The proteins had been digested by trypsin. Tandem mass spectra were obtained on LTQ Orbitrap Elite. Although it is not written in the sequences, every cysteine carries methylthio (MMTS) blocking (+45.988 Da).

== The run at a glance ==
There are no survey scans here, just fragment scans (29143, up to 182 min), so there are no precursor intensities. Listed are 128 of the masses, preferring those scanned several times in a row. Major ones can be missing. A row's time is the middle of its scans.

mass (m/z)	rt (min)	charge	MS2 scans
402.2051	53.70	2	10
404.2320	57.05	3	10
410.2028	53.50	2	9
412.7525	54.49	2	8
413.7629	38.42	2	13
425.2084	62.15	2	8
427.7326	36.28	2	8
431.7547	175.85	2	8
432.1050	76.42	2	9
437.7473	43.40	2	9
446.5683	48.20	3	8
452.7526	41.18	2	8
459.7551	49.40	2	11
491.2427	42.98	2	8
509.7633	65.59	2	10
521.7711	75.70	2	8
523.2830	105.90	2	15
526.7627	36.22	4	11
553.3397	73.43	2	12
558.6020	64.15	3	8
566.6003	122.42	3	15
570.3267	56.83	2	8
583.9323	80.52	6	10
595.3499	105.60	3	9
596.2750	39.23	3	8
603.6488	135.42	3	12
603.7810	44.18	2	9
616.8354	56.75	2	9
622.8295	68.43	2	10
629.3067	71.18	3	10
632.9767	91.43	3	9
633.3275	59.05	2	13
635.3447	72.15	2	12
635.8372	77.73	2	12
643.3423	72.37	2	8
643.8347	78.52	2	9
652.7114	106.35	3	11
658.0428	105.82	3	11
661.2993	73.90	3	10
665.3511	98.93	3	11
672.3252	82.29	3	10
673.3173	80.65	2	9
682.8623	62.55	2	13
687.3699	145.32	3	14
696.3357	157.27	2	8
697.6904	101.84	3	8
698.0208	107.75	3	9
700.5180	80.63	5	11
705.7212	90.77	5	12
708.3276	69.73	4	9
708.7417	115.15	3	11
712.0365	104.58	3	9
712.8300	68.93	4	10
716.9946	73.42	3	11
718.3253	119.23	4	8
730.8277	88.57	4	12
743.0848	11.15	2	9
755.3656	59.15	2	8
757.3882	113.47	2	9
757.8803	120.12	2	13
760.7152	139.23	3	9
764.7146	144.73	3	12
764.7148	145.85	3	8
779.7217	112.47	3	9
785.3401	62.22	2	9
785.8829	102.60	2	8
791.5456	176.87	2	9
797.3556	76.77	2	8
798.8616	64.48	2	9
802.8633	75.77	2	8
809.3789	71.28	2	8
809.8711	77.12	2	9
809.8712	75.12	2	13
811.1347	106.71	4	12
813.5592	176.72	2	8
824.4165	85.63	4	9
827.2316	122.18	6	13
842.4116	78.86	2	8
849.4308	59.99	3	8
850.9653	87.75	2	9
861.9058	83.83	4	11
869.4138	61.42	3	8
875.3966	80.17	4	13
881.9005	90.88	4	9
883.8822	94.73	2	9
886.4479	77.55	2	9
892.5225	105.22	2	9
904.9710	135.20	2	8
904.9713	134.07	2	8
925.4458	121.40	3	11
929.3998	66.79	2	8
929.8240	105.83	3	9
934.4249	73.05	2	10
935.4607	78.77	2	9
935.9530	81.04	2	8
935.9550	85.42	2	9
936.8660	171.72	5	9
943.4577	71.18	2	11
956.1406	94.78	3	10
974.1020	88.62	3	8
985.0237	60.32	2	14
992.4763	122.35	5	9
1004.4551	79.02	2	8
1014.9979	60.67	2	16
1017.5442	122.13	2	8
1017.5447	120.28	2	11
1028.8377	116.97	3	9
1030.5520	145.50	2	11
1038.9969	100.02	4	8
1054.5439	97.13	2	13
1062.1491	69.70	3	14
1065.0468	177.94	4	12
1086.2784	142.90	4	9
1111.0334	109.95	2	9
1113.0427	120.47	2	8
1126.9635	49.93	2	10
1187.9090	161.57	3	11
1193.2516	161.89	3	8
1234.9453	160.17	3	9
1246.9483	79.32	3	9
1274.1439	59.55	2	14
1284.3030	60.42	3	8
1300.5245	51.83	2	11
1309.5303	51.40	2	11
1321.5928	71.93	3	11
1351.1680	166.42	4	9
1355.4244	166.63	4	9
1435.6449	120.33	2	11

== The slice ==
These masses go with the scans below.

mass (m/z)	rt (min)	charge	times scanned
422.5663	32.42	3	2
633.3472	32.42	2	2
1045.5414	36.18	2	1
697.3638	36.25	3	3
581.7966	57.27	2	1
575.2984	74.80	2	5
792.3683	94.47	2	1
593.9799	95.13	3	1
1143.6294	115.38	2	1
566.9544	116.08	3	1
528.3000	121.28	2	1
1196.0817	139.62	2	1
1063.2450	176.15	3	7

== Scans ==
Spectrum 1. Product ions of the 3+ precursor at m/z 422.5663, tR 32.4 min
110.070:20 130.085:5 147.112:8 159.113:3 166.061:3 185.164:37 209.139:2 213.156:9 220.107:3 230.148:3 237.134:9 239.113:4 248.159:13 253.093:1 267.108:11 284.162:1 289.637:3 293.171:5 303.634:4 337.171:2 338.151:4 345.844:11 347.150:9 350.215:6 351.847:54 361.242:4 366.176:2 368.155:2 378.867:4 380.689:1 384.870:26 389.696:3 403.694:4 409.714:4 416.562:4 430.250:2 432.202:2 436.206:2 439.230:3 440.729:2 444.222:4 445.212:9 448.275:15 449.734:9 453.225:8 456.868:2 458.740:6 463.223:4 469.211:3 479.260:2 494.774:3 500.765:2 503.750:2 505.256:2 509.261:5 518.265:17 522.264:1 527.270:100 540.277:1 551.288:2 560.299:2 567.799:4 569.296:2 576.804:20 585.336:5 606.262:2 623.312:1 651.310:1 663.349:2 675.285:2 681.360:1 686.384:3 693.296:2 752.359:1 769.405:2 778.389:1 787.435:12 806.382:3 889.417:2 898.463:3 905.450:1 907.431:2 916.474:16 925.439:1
Proposed sequence: IVHETTHSLTK
Estimated probability: 99%
Fragment matches:
immonium H	110.07
y1-NH3	130.09
y1	147.11
a2	185.16
int(VH-CO)	209.14
b2	213.16
y2-H2O	230.15
int(VH)	237.13
int(TH)	239.11
y2	248.16
int(HE)	267.11
y5-H2O 2+	284.16
y5 2+	293.17
b3	350.22
y9 3+	351.85
y3	361.24
int(VHE)	366.18
int(HET)	368.16
y10 3+	384.87
b7 2+	409.71
prec-H2O 3+	416.56
int(THSL)	439.23
b8-H2O 2+	444.22
y4	448.28
y8-H2O 2+	449.73
b8 2+	453.23
y8 2+	458.74
b4	479.26
b9-H2O 2+	500.77
y9-H2O 2+	518.27
y9 2+	527.27
b10-H2O 2+	551.29
b10 2+	560.30
y10-H2O 2+	567.80
y10 2+	576.80
y5	585.34
b6-H2O	663.35
b6	681.36
y6	686.38
y7	787.44
y8-H2O	898.46
b8	905.45
y8	916.47

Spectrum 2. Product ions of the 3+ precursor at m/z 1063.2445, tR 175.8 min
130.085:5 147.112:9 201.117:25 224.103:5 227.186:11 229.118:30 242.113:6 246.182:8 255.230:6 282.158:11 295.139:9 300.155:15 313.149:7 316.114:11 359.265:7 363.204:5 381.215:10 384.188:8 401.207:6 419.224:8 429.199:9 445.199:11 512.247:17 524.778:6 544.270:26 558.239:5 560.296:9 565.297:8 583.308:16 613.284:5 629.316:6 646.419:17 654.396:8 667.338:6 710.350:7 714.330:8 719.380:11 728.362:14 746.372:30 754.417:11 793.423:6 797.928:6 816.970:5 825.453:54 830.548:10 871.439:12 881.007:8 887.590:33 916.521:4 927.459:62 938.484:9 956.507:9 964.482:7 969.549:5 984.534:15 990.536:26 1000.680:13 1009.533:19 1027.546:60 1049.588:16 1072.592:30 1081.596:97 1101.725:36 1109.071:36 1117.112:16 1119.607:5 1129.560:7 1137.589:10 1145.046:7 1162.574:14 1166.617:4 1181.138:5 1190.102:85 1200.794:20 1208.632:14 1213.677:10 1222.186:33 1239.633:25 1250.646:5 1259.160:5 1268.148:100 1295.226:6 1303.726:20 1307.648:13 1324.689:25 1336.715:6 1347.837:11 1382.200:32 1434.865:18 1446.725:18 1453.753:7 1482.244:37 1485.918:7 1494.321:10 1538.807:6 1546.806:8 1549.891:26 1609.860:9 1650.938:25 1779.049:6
Proposed sequence: unknown

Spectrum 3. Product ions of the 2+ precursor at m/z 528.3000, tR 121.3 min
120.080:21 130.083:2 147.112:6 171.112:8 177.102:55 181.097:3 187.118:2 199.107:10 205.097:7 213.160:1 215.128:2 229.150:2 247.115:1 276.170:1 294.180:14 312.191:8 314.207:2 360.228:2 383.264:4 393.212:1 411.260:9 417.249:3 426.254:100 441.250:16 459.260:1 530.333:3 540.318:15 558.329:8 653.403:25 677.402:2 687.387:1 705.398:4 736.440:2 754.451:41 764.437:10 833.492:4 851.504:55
Proposed sequence: GFPTLVFFK
Estimated probability: 99%
Fragment matches:
immonium F	120.08
y1	147.11
int(PT-CO)	171.11
a2	177.10
int(PT-H2O)	181.10
int(PT)	199.11
b2	205.10
int(LV)	213.16
y2-H2O	276.17
y2	294.18
int(PTL)	312.19
int(TLV)	314.21
int(LVF)	360.23
int(PTLV)	411.26
y7-H2O 2+	417.25
y7 2+	426.25
y3	441.25
int(FPTL)	459.26
y4	540.32
int(PTLVF)	558.33
y5	653.40
int(PTLVFF)	705.40
y6-H2O	736.44
y6	754.45
y7-H2O	833.49
y7	851.50

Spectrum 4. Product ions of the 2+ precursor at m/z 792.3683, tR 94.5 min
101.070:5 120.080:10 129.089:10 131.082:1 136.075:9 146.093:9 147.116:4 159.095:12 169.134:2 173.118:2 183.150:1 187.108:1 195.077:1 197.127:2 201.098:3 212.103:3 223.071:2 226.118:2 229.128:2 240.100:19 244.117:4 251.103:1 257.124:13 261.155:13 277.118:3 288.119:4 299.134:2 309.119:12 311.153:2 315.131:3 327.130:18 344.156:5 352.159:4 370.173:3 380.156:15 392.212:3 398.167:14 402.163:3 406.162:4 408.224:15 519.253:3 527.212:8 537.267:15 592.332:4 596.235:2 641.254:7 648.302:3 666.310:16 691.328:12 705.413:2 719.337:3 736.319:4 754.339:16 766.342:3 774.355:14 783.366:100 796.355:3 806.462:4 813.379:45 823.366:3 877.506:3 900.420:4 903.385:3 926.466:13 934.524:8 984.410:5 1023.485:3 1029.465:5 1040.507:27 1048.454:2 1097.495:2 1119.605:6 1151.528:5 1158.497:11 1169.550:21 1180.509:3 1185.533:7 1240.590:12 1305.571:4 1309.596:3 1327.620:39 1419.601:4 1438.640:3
Proposed sequence: QQSAENIFEEFNK
Estimated probability: 99%
Fragment matches:
a1	101.07
immonium F	120.08
a2	229.13
b2-NH3	240.10
b2	257.12
y2	261.16
int(FE)	277.12
int(SAE)	288.12
int(AEN)	315.13
b3-NH3	327.13
b3	344.16
b4-NH3	398.17
int(SAEN)	402.16
int(FEE)	406.16
y3	408.22
y4-H2O	519.25
b5-NH3	527.21
y4	537.27
b6-NH3	641.25
y5-H2O	648.30
y5	666.31
y12-H2O 2+	719.34
b7-NH3	754.34
prec-H2O 2+	783.37
y6-NH3	796.36
y6	813.38
b8-H2O	900.42
y7	926.47
y8-NH3	1023.49
b9-H2O	1029.47
y8	1040.51
y9-H2O	1151.53
y9	1169.55
y10	1240.59
b11-H2O	1305.57
y11	1327.62
y12-NH3	1438.64

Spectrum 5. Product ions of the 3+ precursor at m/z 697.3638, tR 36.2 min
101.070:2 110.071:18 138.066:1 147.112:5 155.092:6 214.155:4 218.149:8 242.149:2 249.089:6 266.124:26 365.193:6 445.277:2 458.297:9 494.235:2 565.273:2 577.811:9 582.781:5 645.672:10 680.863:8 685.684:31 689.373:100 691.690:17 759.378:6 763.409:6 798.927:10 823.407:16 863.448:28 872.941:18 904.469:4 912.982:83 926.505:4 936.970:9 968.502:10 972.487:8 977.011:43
Proposed sequence: HQVEAEQVSRPQQQVQAK
Estimated probability: 99%
Fragment matches:
immonium Q	101.07
immonium H	110.07
y1	147.11
y2	218.15
b2	266.12
b3	365.19
y4	445.28
b4	494.24
b5	565.27
prec-NH3 3+	691.69
b13 2+	759.38
y13 2+	763.41
y14 2+	798.93
b14 2+	823.41
y15 2+	863.45
b15 2+	872.94
y16-NH3 2+	904.47
y16 2+	912.98
y8	926.51
b16 2+	936.97
y17-NH3 2+	968.50
b17 2+	972.49
y17 2+	977.01

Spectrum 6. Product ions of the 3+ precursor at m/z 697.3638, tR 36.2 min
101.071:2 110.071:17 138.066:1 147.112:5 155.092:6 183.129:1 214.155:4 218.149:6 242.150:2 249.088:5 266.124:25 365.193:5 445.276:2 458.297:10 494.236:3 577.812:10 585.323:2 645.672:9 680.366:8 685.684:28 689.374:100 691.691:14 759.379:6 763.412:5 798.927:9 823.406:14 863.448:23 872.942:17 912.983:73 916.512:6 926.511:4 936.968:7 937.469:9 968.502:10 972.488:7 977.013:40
Same precursor as scan 5 and at about the same time. The peaks in common include scan 5's y2, y4, y8, y13 2+, y14 2+, y15 2+, y16 2+ and y17 2+.
Proposed sequence: HQVEAEQVSRPQQQVQAK
Estimated probability: 99%
Fragment matches:
immonium Q	101.07
immonium H	110.07
y1	147.11
y2	218.15
b2	266.12
b3	365.19
y4	445.28
b4	494.24
y10 2+	585.32
prec-NH3 3+	691.69
b13 2+	759.38
y13 2+	763.41
y14 2+	798.93
b14 2+	823.41
y15 2+	863.45
b15 2+	872.94
y16 2+	912.98
y8	926.51
b16 2+	936.97
b16 2+ isotope	937.47
y17-NH3 2+	968.50
b17 2+	972.49
y17 2+	977.01

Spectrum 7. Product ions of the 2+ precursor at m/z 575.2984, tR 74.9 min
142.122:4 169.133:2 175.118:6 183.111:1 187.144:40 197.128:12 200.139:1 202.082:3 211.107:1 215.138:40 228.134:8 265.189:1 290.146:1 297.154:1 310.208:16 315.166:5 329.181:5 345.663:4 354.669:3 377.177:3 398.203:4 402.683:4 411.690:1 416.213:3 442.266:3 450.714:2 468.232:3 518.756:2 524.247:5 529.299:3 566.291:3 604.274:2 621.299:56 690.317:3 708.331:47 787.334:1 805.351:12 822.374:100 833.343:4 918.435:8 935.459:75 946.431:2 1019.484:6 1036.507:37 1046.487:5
Proposed sequence: ITINSPFSDR
Estimated probability: 99%
Fragment matches:
y1	175.12
a2	187.14
b2-H2O	197.13
int(IN-CO)	200.14
int(NS)	202.08
b2	215.14
int(IN)	228.13
y2	290.15
int(INS-H2O)	297.15
int(INS)	315.17
int(TIN)	329.18
y6-H2O 2+	345.66
y6 2+	354.67
y3	377.18
y7-H2O 2+	402.68
y7 2+	411.69
int(TINS)	416.21
b4	442.27
y8 2+	468.23
y9 2+	518.76
y4	524.25
b5	529.30
prec-H2O 2+	566.29
y5-NH3	604.27
y5	621.30
y6-H2O	690.32
y6	708.33
y7-NH3	805.35
y7	822.37
y8-NH3	918.44
y8	935.46
y9-NH3	1019.48
y9	1036.51

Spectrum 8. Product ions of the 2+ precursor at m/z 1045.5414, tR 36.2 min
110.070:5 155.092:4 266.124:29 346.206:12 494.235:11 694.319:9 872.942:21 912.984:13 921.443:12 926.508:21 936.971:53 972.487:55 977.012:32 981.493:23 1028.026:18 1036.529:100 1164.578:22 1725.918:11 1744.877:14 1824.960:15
Same neutral mass as scan 5, at another charge and at about the same time. Recurring here: scan 5's b2, b4, b15 2+, b16 2+, b17 2+, y8, y16 2+ and y17 2+.
Proposed sequence: HQVEAEQVSRPQQQVQAK
Estimated probability: 99%
Fragment matches:
immonium H	110.07
b2	266.12
y3	346.21
b4	494.24
b6	694.32
b15 2+	872.94
y16 2+	912.98
b8	921.44
y8	926.51
b16 2+	936.97
b17 2+	972.49
y17 2+	977.01
prec-H2O 2+	1036.53
b10	1164.58
b15	1744.88
y16	1824.96

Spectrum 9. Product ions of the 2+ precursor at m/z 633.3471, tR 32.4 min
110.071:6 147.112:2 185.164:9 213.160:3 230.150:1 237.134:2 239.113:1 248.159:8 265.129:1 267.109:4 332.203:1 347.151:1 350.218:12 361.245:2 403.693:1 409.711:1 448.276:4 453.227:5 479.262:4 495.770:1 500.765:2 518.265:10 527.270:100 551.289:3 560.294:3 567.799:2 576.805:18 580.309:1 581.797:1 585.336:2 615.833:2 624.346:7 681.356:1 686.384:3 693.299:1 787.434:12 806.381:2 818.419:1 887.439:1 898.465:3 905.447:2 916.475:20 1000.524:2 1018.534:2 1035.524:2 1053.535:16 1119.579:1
The same neutral mass as scan 1, at another charge and at about the same time. The peaks in common include scan 1's y3, y4, y5, y6, y7, y8, y9 2+ and y10 2+.
Proposed sequence: IVHETTHSLTK
Estimated probability: 99%
Fragment matches:
immonium H	110.07
y1	147.11
a2	185.16
b2	213.16
y2-H2O	230.15
int(VH)	237.13
int(TH)	239.11
y2	248.16
int(HE)	267.11
b3	350.22
y3	361.25
b7 2+	409.71
y4	448.28
b8 2+	453.23
b4	479.26
b9-H2O 2+	500.77
y9-H2O 2+	518.27
y9 2+	527.27
b10-H2O 2+	551.29
b10 2+	560.29
y10-H2O 2+	567.80
y10 2+	576.81
b5	580.31
y5	585.34
prec-H2O 2+	624.35
b6	681.36
y6	686.38
y7	787.43
b7	818.42
b8-H2O	887.44
y8-H2O	898.47
b8	905.45
y8	916.48
b9-H2O	1000.52
b9	1018.53
y9-H2O	1035.52
y9	1053.54
b10	1119.58

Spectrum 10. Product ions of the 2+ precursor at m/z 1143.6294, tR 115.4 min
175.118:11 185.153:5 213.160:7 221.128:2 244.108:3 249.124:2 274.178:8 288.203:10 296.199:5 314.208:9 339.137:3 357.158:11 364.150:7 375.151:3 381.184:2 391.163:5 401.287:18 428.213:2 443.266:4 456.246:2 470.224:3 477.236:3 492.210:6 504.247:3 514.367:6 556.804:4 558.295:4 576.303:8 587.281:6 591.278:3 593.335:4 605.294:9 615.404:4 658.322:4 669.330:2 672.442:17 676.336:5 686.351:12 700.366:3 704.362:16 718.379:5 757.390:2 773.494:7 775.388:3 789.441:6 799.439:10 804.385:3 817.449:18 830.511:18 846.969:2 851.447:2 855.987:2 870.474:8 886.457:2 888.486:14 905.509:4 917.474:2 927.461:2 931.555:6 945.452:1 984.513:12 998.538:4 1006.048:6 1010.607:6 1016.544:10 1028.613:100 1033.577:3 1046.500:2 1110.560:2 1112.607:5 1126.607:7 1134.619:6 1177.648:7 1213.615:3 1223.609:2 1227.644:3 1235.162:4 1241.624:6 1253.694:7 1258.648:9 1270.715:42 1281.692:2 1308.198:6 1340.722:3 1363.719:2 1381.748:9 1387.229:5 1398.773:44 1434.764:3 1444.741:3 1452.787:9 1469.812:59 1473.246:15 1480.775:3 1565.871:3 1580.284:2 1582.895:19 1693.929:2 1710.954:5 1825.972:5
Proposed sequence: VLTFDQLAQQNPTGTGTILLR
Estimated probability: 99%
Fragment matches:
y1	175.12
b2	213.16
int(TF-CO)	221.13
int(TF)	249.12
y2	288.20
b3-H2O	296.20
b3	314.21
int(TFD)	364.15
int(FDQ)	391.16
y3	401.29
int(DQLA)	428.21
b4-H2O	443.27
int(LTFD)	477.24
int(TFDQ)	492.21
int(FDQL)	504.25
y4	514.37
b5-H2O	558.30
b5	576.30
y6	672.44
b6-H2O	686.35
b6	704.36
y7	773.49
b7-H2O	799.44
b7	817.45
y8	830.51
y16-H2O 2+	846.97
y16 2+	855.99
b8-H2O	870.47
b8	888.49
y9	931.56
b9-H2O	998.54
y10-H2O	1010.61
b9	1016.54
y10	1028.61
prec-H2O 2+	1134.62
b11-NH3	1241.62
y12-NH3	1253.69
b11	1258.65
y12	1270.72
y13-NH3	1381.75
y13	1398.77
y14-NH3	1452.79
y14	1469.81
y15-NH3	1565.87
y15	1582.90
y16-NH3	1693.93
y16	1710.95
y17	1825.97

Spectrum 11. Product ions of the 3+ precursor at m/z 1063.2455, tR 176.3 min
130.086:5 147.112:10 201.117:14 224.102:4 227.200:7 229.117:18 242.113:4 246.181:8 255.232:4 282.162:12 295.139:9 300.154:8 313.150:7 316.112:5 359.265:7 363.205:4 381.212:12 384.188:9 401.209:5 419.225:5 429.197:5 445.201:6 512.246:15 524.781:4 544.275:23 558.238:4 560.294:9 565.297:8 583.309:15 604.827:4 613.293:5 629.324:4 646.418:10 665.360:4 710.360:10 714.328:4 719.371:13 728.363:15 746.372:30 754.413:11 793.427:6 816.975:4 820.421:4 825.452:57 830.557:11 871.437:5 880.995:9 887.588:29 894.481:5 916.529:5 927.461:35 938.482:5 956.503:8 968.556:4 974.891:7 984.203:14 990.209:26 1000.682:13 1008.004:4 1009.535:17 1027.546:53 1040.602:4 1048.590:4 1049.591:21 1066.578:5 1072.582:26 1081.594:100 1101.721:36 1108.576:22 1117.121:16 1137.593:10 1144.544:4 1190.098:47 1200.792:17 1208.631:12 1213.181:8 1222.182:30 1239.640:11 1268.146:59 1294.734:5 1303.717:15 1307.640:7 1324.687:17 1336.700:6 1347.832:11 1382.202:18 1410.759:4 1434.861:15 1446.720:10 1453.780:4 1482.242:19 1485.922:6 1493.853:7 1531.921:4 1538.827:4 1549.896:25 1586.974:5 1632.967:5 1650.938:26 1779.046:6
Proposed sequence: unknown

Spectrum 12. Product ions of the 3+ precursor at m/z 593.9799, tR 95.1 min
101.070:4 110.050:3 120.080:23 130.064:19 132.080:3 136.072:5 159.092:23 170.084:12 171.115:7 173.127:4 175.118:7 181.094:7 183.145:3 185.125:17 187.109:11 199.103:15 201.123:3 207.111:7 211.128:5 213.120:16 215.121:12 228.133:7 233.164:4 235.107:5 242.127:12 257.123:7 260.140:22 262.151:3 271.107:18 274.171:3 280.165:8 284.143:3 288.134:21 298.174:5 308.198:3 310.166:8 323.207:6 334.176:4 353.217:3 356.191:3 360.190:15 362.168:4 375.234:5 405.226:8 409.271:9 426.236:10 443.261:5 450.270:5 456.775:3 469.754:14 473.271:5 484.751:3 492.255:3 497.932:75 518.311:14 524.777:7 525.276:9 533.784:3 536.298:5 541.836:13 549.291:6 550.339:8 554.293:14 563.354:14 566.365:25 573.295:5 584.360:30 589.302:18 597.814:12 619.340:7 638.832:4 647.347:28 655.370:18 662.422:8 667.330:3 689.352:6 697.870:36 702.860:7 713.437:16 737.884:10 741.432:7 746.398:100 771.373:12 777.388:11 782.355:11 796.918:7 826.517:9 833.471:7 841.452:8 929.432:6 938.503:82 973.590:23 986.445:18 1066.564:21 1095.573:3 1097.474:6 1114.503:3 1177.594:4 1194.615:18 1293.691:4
Proposed sequence: WTPTVQQPWHLMVR as its M+1 isotope
Estimated probability: 99%
Fragment matches:
immonium Q	101.07
immonium W	159.09
int(TV-CO)	173.13
y1	175.12
int(TV)	201.12
int(VQ)	228.13
int(QQ)	257.12
a2	260.14
int(PTV-H2O)	280.17
b2	288.13
int(PTV)	298.17
int(VQQ)	356.19
y3	405.23
int(PTVQ)	426.24
y7 2+	469.75
y12 3+	497.93
y4	518.31
y8-NH3 2+	525.28
y8 2+	533.78
int(PTVQQ)	554.29
y9-NH3 2+	589.30
y9 2+	597.81
y10-NH3 2+	638.83
y10 2+	647.35
y5	655.37
y11-NH3 2+	689.35
y11 2+	697.87
y12-NH3 2+	737.88
y12 2+	746.40
y13 2+	796.92
y6	841.45
y7	938.50
y8	1066.56
y9-NH3	1177.59
y9	1194.62
y10	1293.69

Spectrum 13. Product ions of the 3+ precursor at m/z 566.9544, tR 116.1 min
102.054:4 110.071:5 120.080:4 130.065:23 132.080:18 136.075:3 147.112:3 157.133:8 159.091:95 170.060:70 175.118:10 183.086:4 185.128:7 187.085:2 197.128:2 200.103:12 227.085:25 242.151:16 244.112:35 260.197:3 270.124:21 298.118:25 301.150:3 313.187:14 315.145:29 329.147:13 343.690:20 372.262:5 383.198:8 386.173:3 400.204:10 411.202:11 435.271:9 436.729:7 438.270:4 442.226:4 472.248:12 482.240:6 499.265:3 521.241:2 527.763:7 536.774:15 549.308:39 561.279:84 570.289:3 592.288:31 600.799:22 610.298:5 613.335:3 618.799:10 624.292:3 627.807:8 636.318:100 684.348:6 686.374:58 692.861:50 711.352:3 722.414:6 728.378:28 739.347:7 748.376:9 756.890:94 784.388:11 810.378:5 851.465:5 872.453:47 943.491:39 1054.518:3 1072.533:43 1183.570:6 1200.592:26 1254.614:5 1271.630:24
Proposed sequence: WGAIAQEAWHNIFR
Estimated probability: 99%
Fragment matches:
immonium E	102.05
immonium H	110.07
immonium F	120.08
int(AI-CO)	157.13
immonium W	159.09
y1	175.12
int(AI)	185.13
int(AQ)	200.10
int(GAI)	242.15
int(IAQ)	313.19
b3	315.15
int(AQE)	329.15
y5 2+	343.69
y3	435.27
y6 2+	436.73
int(IAQE)	442.23
y7 2+	472.25
b5	499.27
y8-H2O 2+	527.76
y8 2+	536.77
prec-NH3 3+	561.28
y9-NH3 2+	592.29
y9 2+	600.80
b6-NH3	610.30
y10-NH3 2+	627.81
y10 2+	636.32
y11-NH3 2+	684.35
y5	686.37
y11 2+	692.86
y12 2+	728.38
b7-NH3	739.35
y13-NH3 2+	748.38
y13 2+	756.89
b8-NH3	810.38
y6	872.45
y7	943.49
y8-H2O	1054.52
y8	1072.53
y9-NH3	1183.57
y9	1200.59
y10	1271.63

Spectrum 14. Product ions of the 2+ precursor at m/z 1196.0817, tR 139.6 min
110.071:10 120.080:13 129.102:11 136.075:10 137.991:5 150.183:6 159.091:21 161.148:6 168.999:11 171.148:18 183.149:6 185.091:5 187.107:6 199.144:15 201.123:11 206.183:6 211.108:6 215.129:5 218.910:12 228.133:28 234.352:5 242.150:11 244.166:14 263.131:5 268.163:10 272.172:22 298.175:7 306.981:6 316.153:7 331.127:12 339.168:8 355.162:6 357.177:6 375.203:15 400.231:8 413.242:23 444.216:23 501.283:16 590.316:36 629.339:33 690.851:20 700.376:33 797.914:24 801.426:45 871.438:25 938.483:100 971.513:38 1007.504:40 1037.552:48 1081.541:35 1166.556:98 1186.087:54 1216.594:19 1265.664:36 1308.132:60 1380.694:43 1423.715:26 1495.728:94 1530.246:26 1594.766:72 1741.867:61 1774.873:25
Proposed sequence: no reliable match

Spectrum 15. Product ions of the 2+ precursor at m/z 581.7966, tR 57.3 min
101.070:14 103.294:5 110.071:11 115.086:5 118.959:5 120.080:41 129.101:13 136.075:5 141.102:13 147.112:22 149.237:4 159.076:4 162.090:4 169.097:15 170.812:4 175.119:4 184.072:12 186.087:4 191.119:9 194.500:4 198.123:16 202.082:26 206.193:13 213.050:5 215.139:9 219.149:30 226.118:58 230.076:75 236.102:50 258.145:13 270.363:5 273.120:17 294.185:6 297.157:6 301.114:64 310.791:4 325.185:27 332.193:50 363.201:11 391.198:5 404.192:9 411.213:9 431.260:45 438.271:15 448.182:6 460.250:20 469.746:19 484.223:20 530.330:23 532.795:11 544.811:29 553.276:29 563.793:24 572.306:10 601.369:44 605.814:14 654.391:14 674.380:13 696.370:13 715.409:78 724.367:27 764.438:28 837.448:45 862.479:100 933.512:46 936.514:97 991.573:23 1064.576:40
Proposed sequence: NDAFNAVVGQK
Estimated probability: 99%
Fragment matches:
immonium Q	101.07
immonium F	120.08
y1-H2O	129.10
y1	147.11
int(NA)	186.09
a2	202.08
b2-NH3	213.05
b2	230.08
y2-NH3	258.15
a3	273.12
b3	301.11
y3	332.19
int(AFNA)	404.19
y4	431.26
b4	448.18
y5	530.33
y6	601.37
y7	715.41
y8	862.48
y9	933.51

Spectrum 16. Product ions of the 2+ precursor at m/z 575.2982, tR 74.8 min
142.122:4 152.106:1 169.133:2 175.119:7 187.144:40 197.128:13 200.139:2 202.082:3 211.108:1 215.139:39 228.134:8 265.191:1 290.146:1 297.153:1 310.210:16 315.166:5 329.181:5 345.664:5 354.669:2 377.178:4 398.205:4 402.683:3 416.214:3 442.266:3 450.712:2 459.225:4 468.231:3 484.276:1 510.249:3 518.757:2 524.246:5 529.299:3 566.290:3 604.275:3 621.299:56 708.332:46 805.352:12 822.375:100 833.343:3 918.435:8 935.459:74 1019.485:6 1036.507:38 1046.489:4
The same precursor as scan 7 and at about the same time. Shared peaks include that scan's y5, y6, y6 2+, y7, y8, y8 2+, y9 and y9 2+.
Proposed sequence: ITINSPFSDR
Estimated probability: 99%
Fragment matches:
y1	175.12
a2	187.14
b2-H2O	197.13
int(IN-CO)	200.14
int(NS)	202.08
b2	215.14
int(IN)	228.13
y2	290.15
b3-H2O	310.21
int(INS)	315.17
int(TIN)	329.18
y6-H2O 2+	345.66
y6 2+	354.67
y3	377.18
y7-H2O 2+	402.68
int(TINS)	416.21
b4	442.27
y8-H2O 2+	459.23
y8 2+	468.23
y9 2+	518.76
y4	524.25
b5	529.30
prec-H2O 2+	566.29
y5-NH3	604.28
y5	621.30
y6	708.33
y7-NH3	805.35
y7	822.38
y8-NH3	918.44
y8	935.46
y9-NH3	1019.49
y9	1036.51

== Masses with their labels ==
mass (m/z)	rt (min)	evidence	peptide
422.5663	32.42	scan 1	IVHETTHSLTK
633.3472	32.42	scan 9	IVHETTHSLTK
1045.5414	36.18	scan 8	HQVEAEQVSRPQQQVQAK
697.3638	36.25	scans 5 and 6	HQVEAEQVSRPQQQVQAK
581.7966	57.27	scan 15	NDAFNAVVGQK
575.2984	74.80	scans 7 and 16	ITINSPFSDR
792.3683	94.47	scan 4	QQSAENIFEEFNK
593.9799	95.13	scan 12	WTPTVQQPWHLMVR as its M+1 isotope
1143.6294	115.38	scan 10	VLTFDQLAQQNPTGTGTILLR
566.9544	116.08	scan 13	WGAIAQEAWHNIFR
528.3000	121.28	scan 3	GFPTLVFFK
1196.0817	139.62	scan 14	unknown
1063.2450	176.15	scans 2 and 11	unknown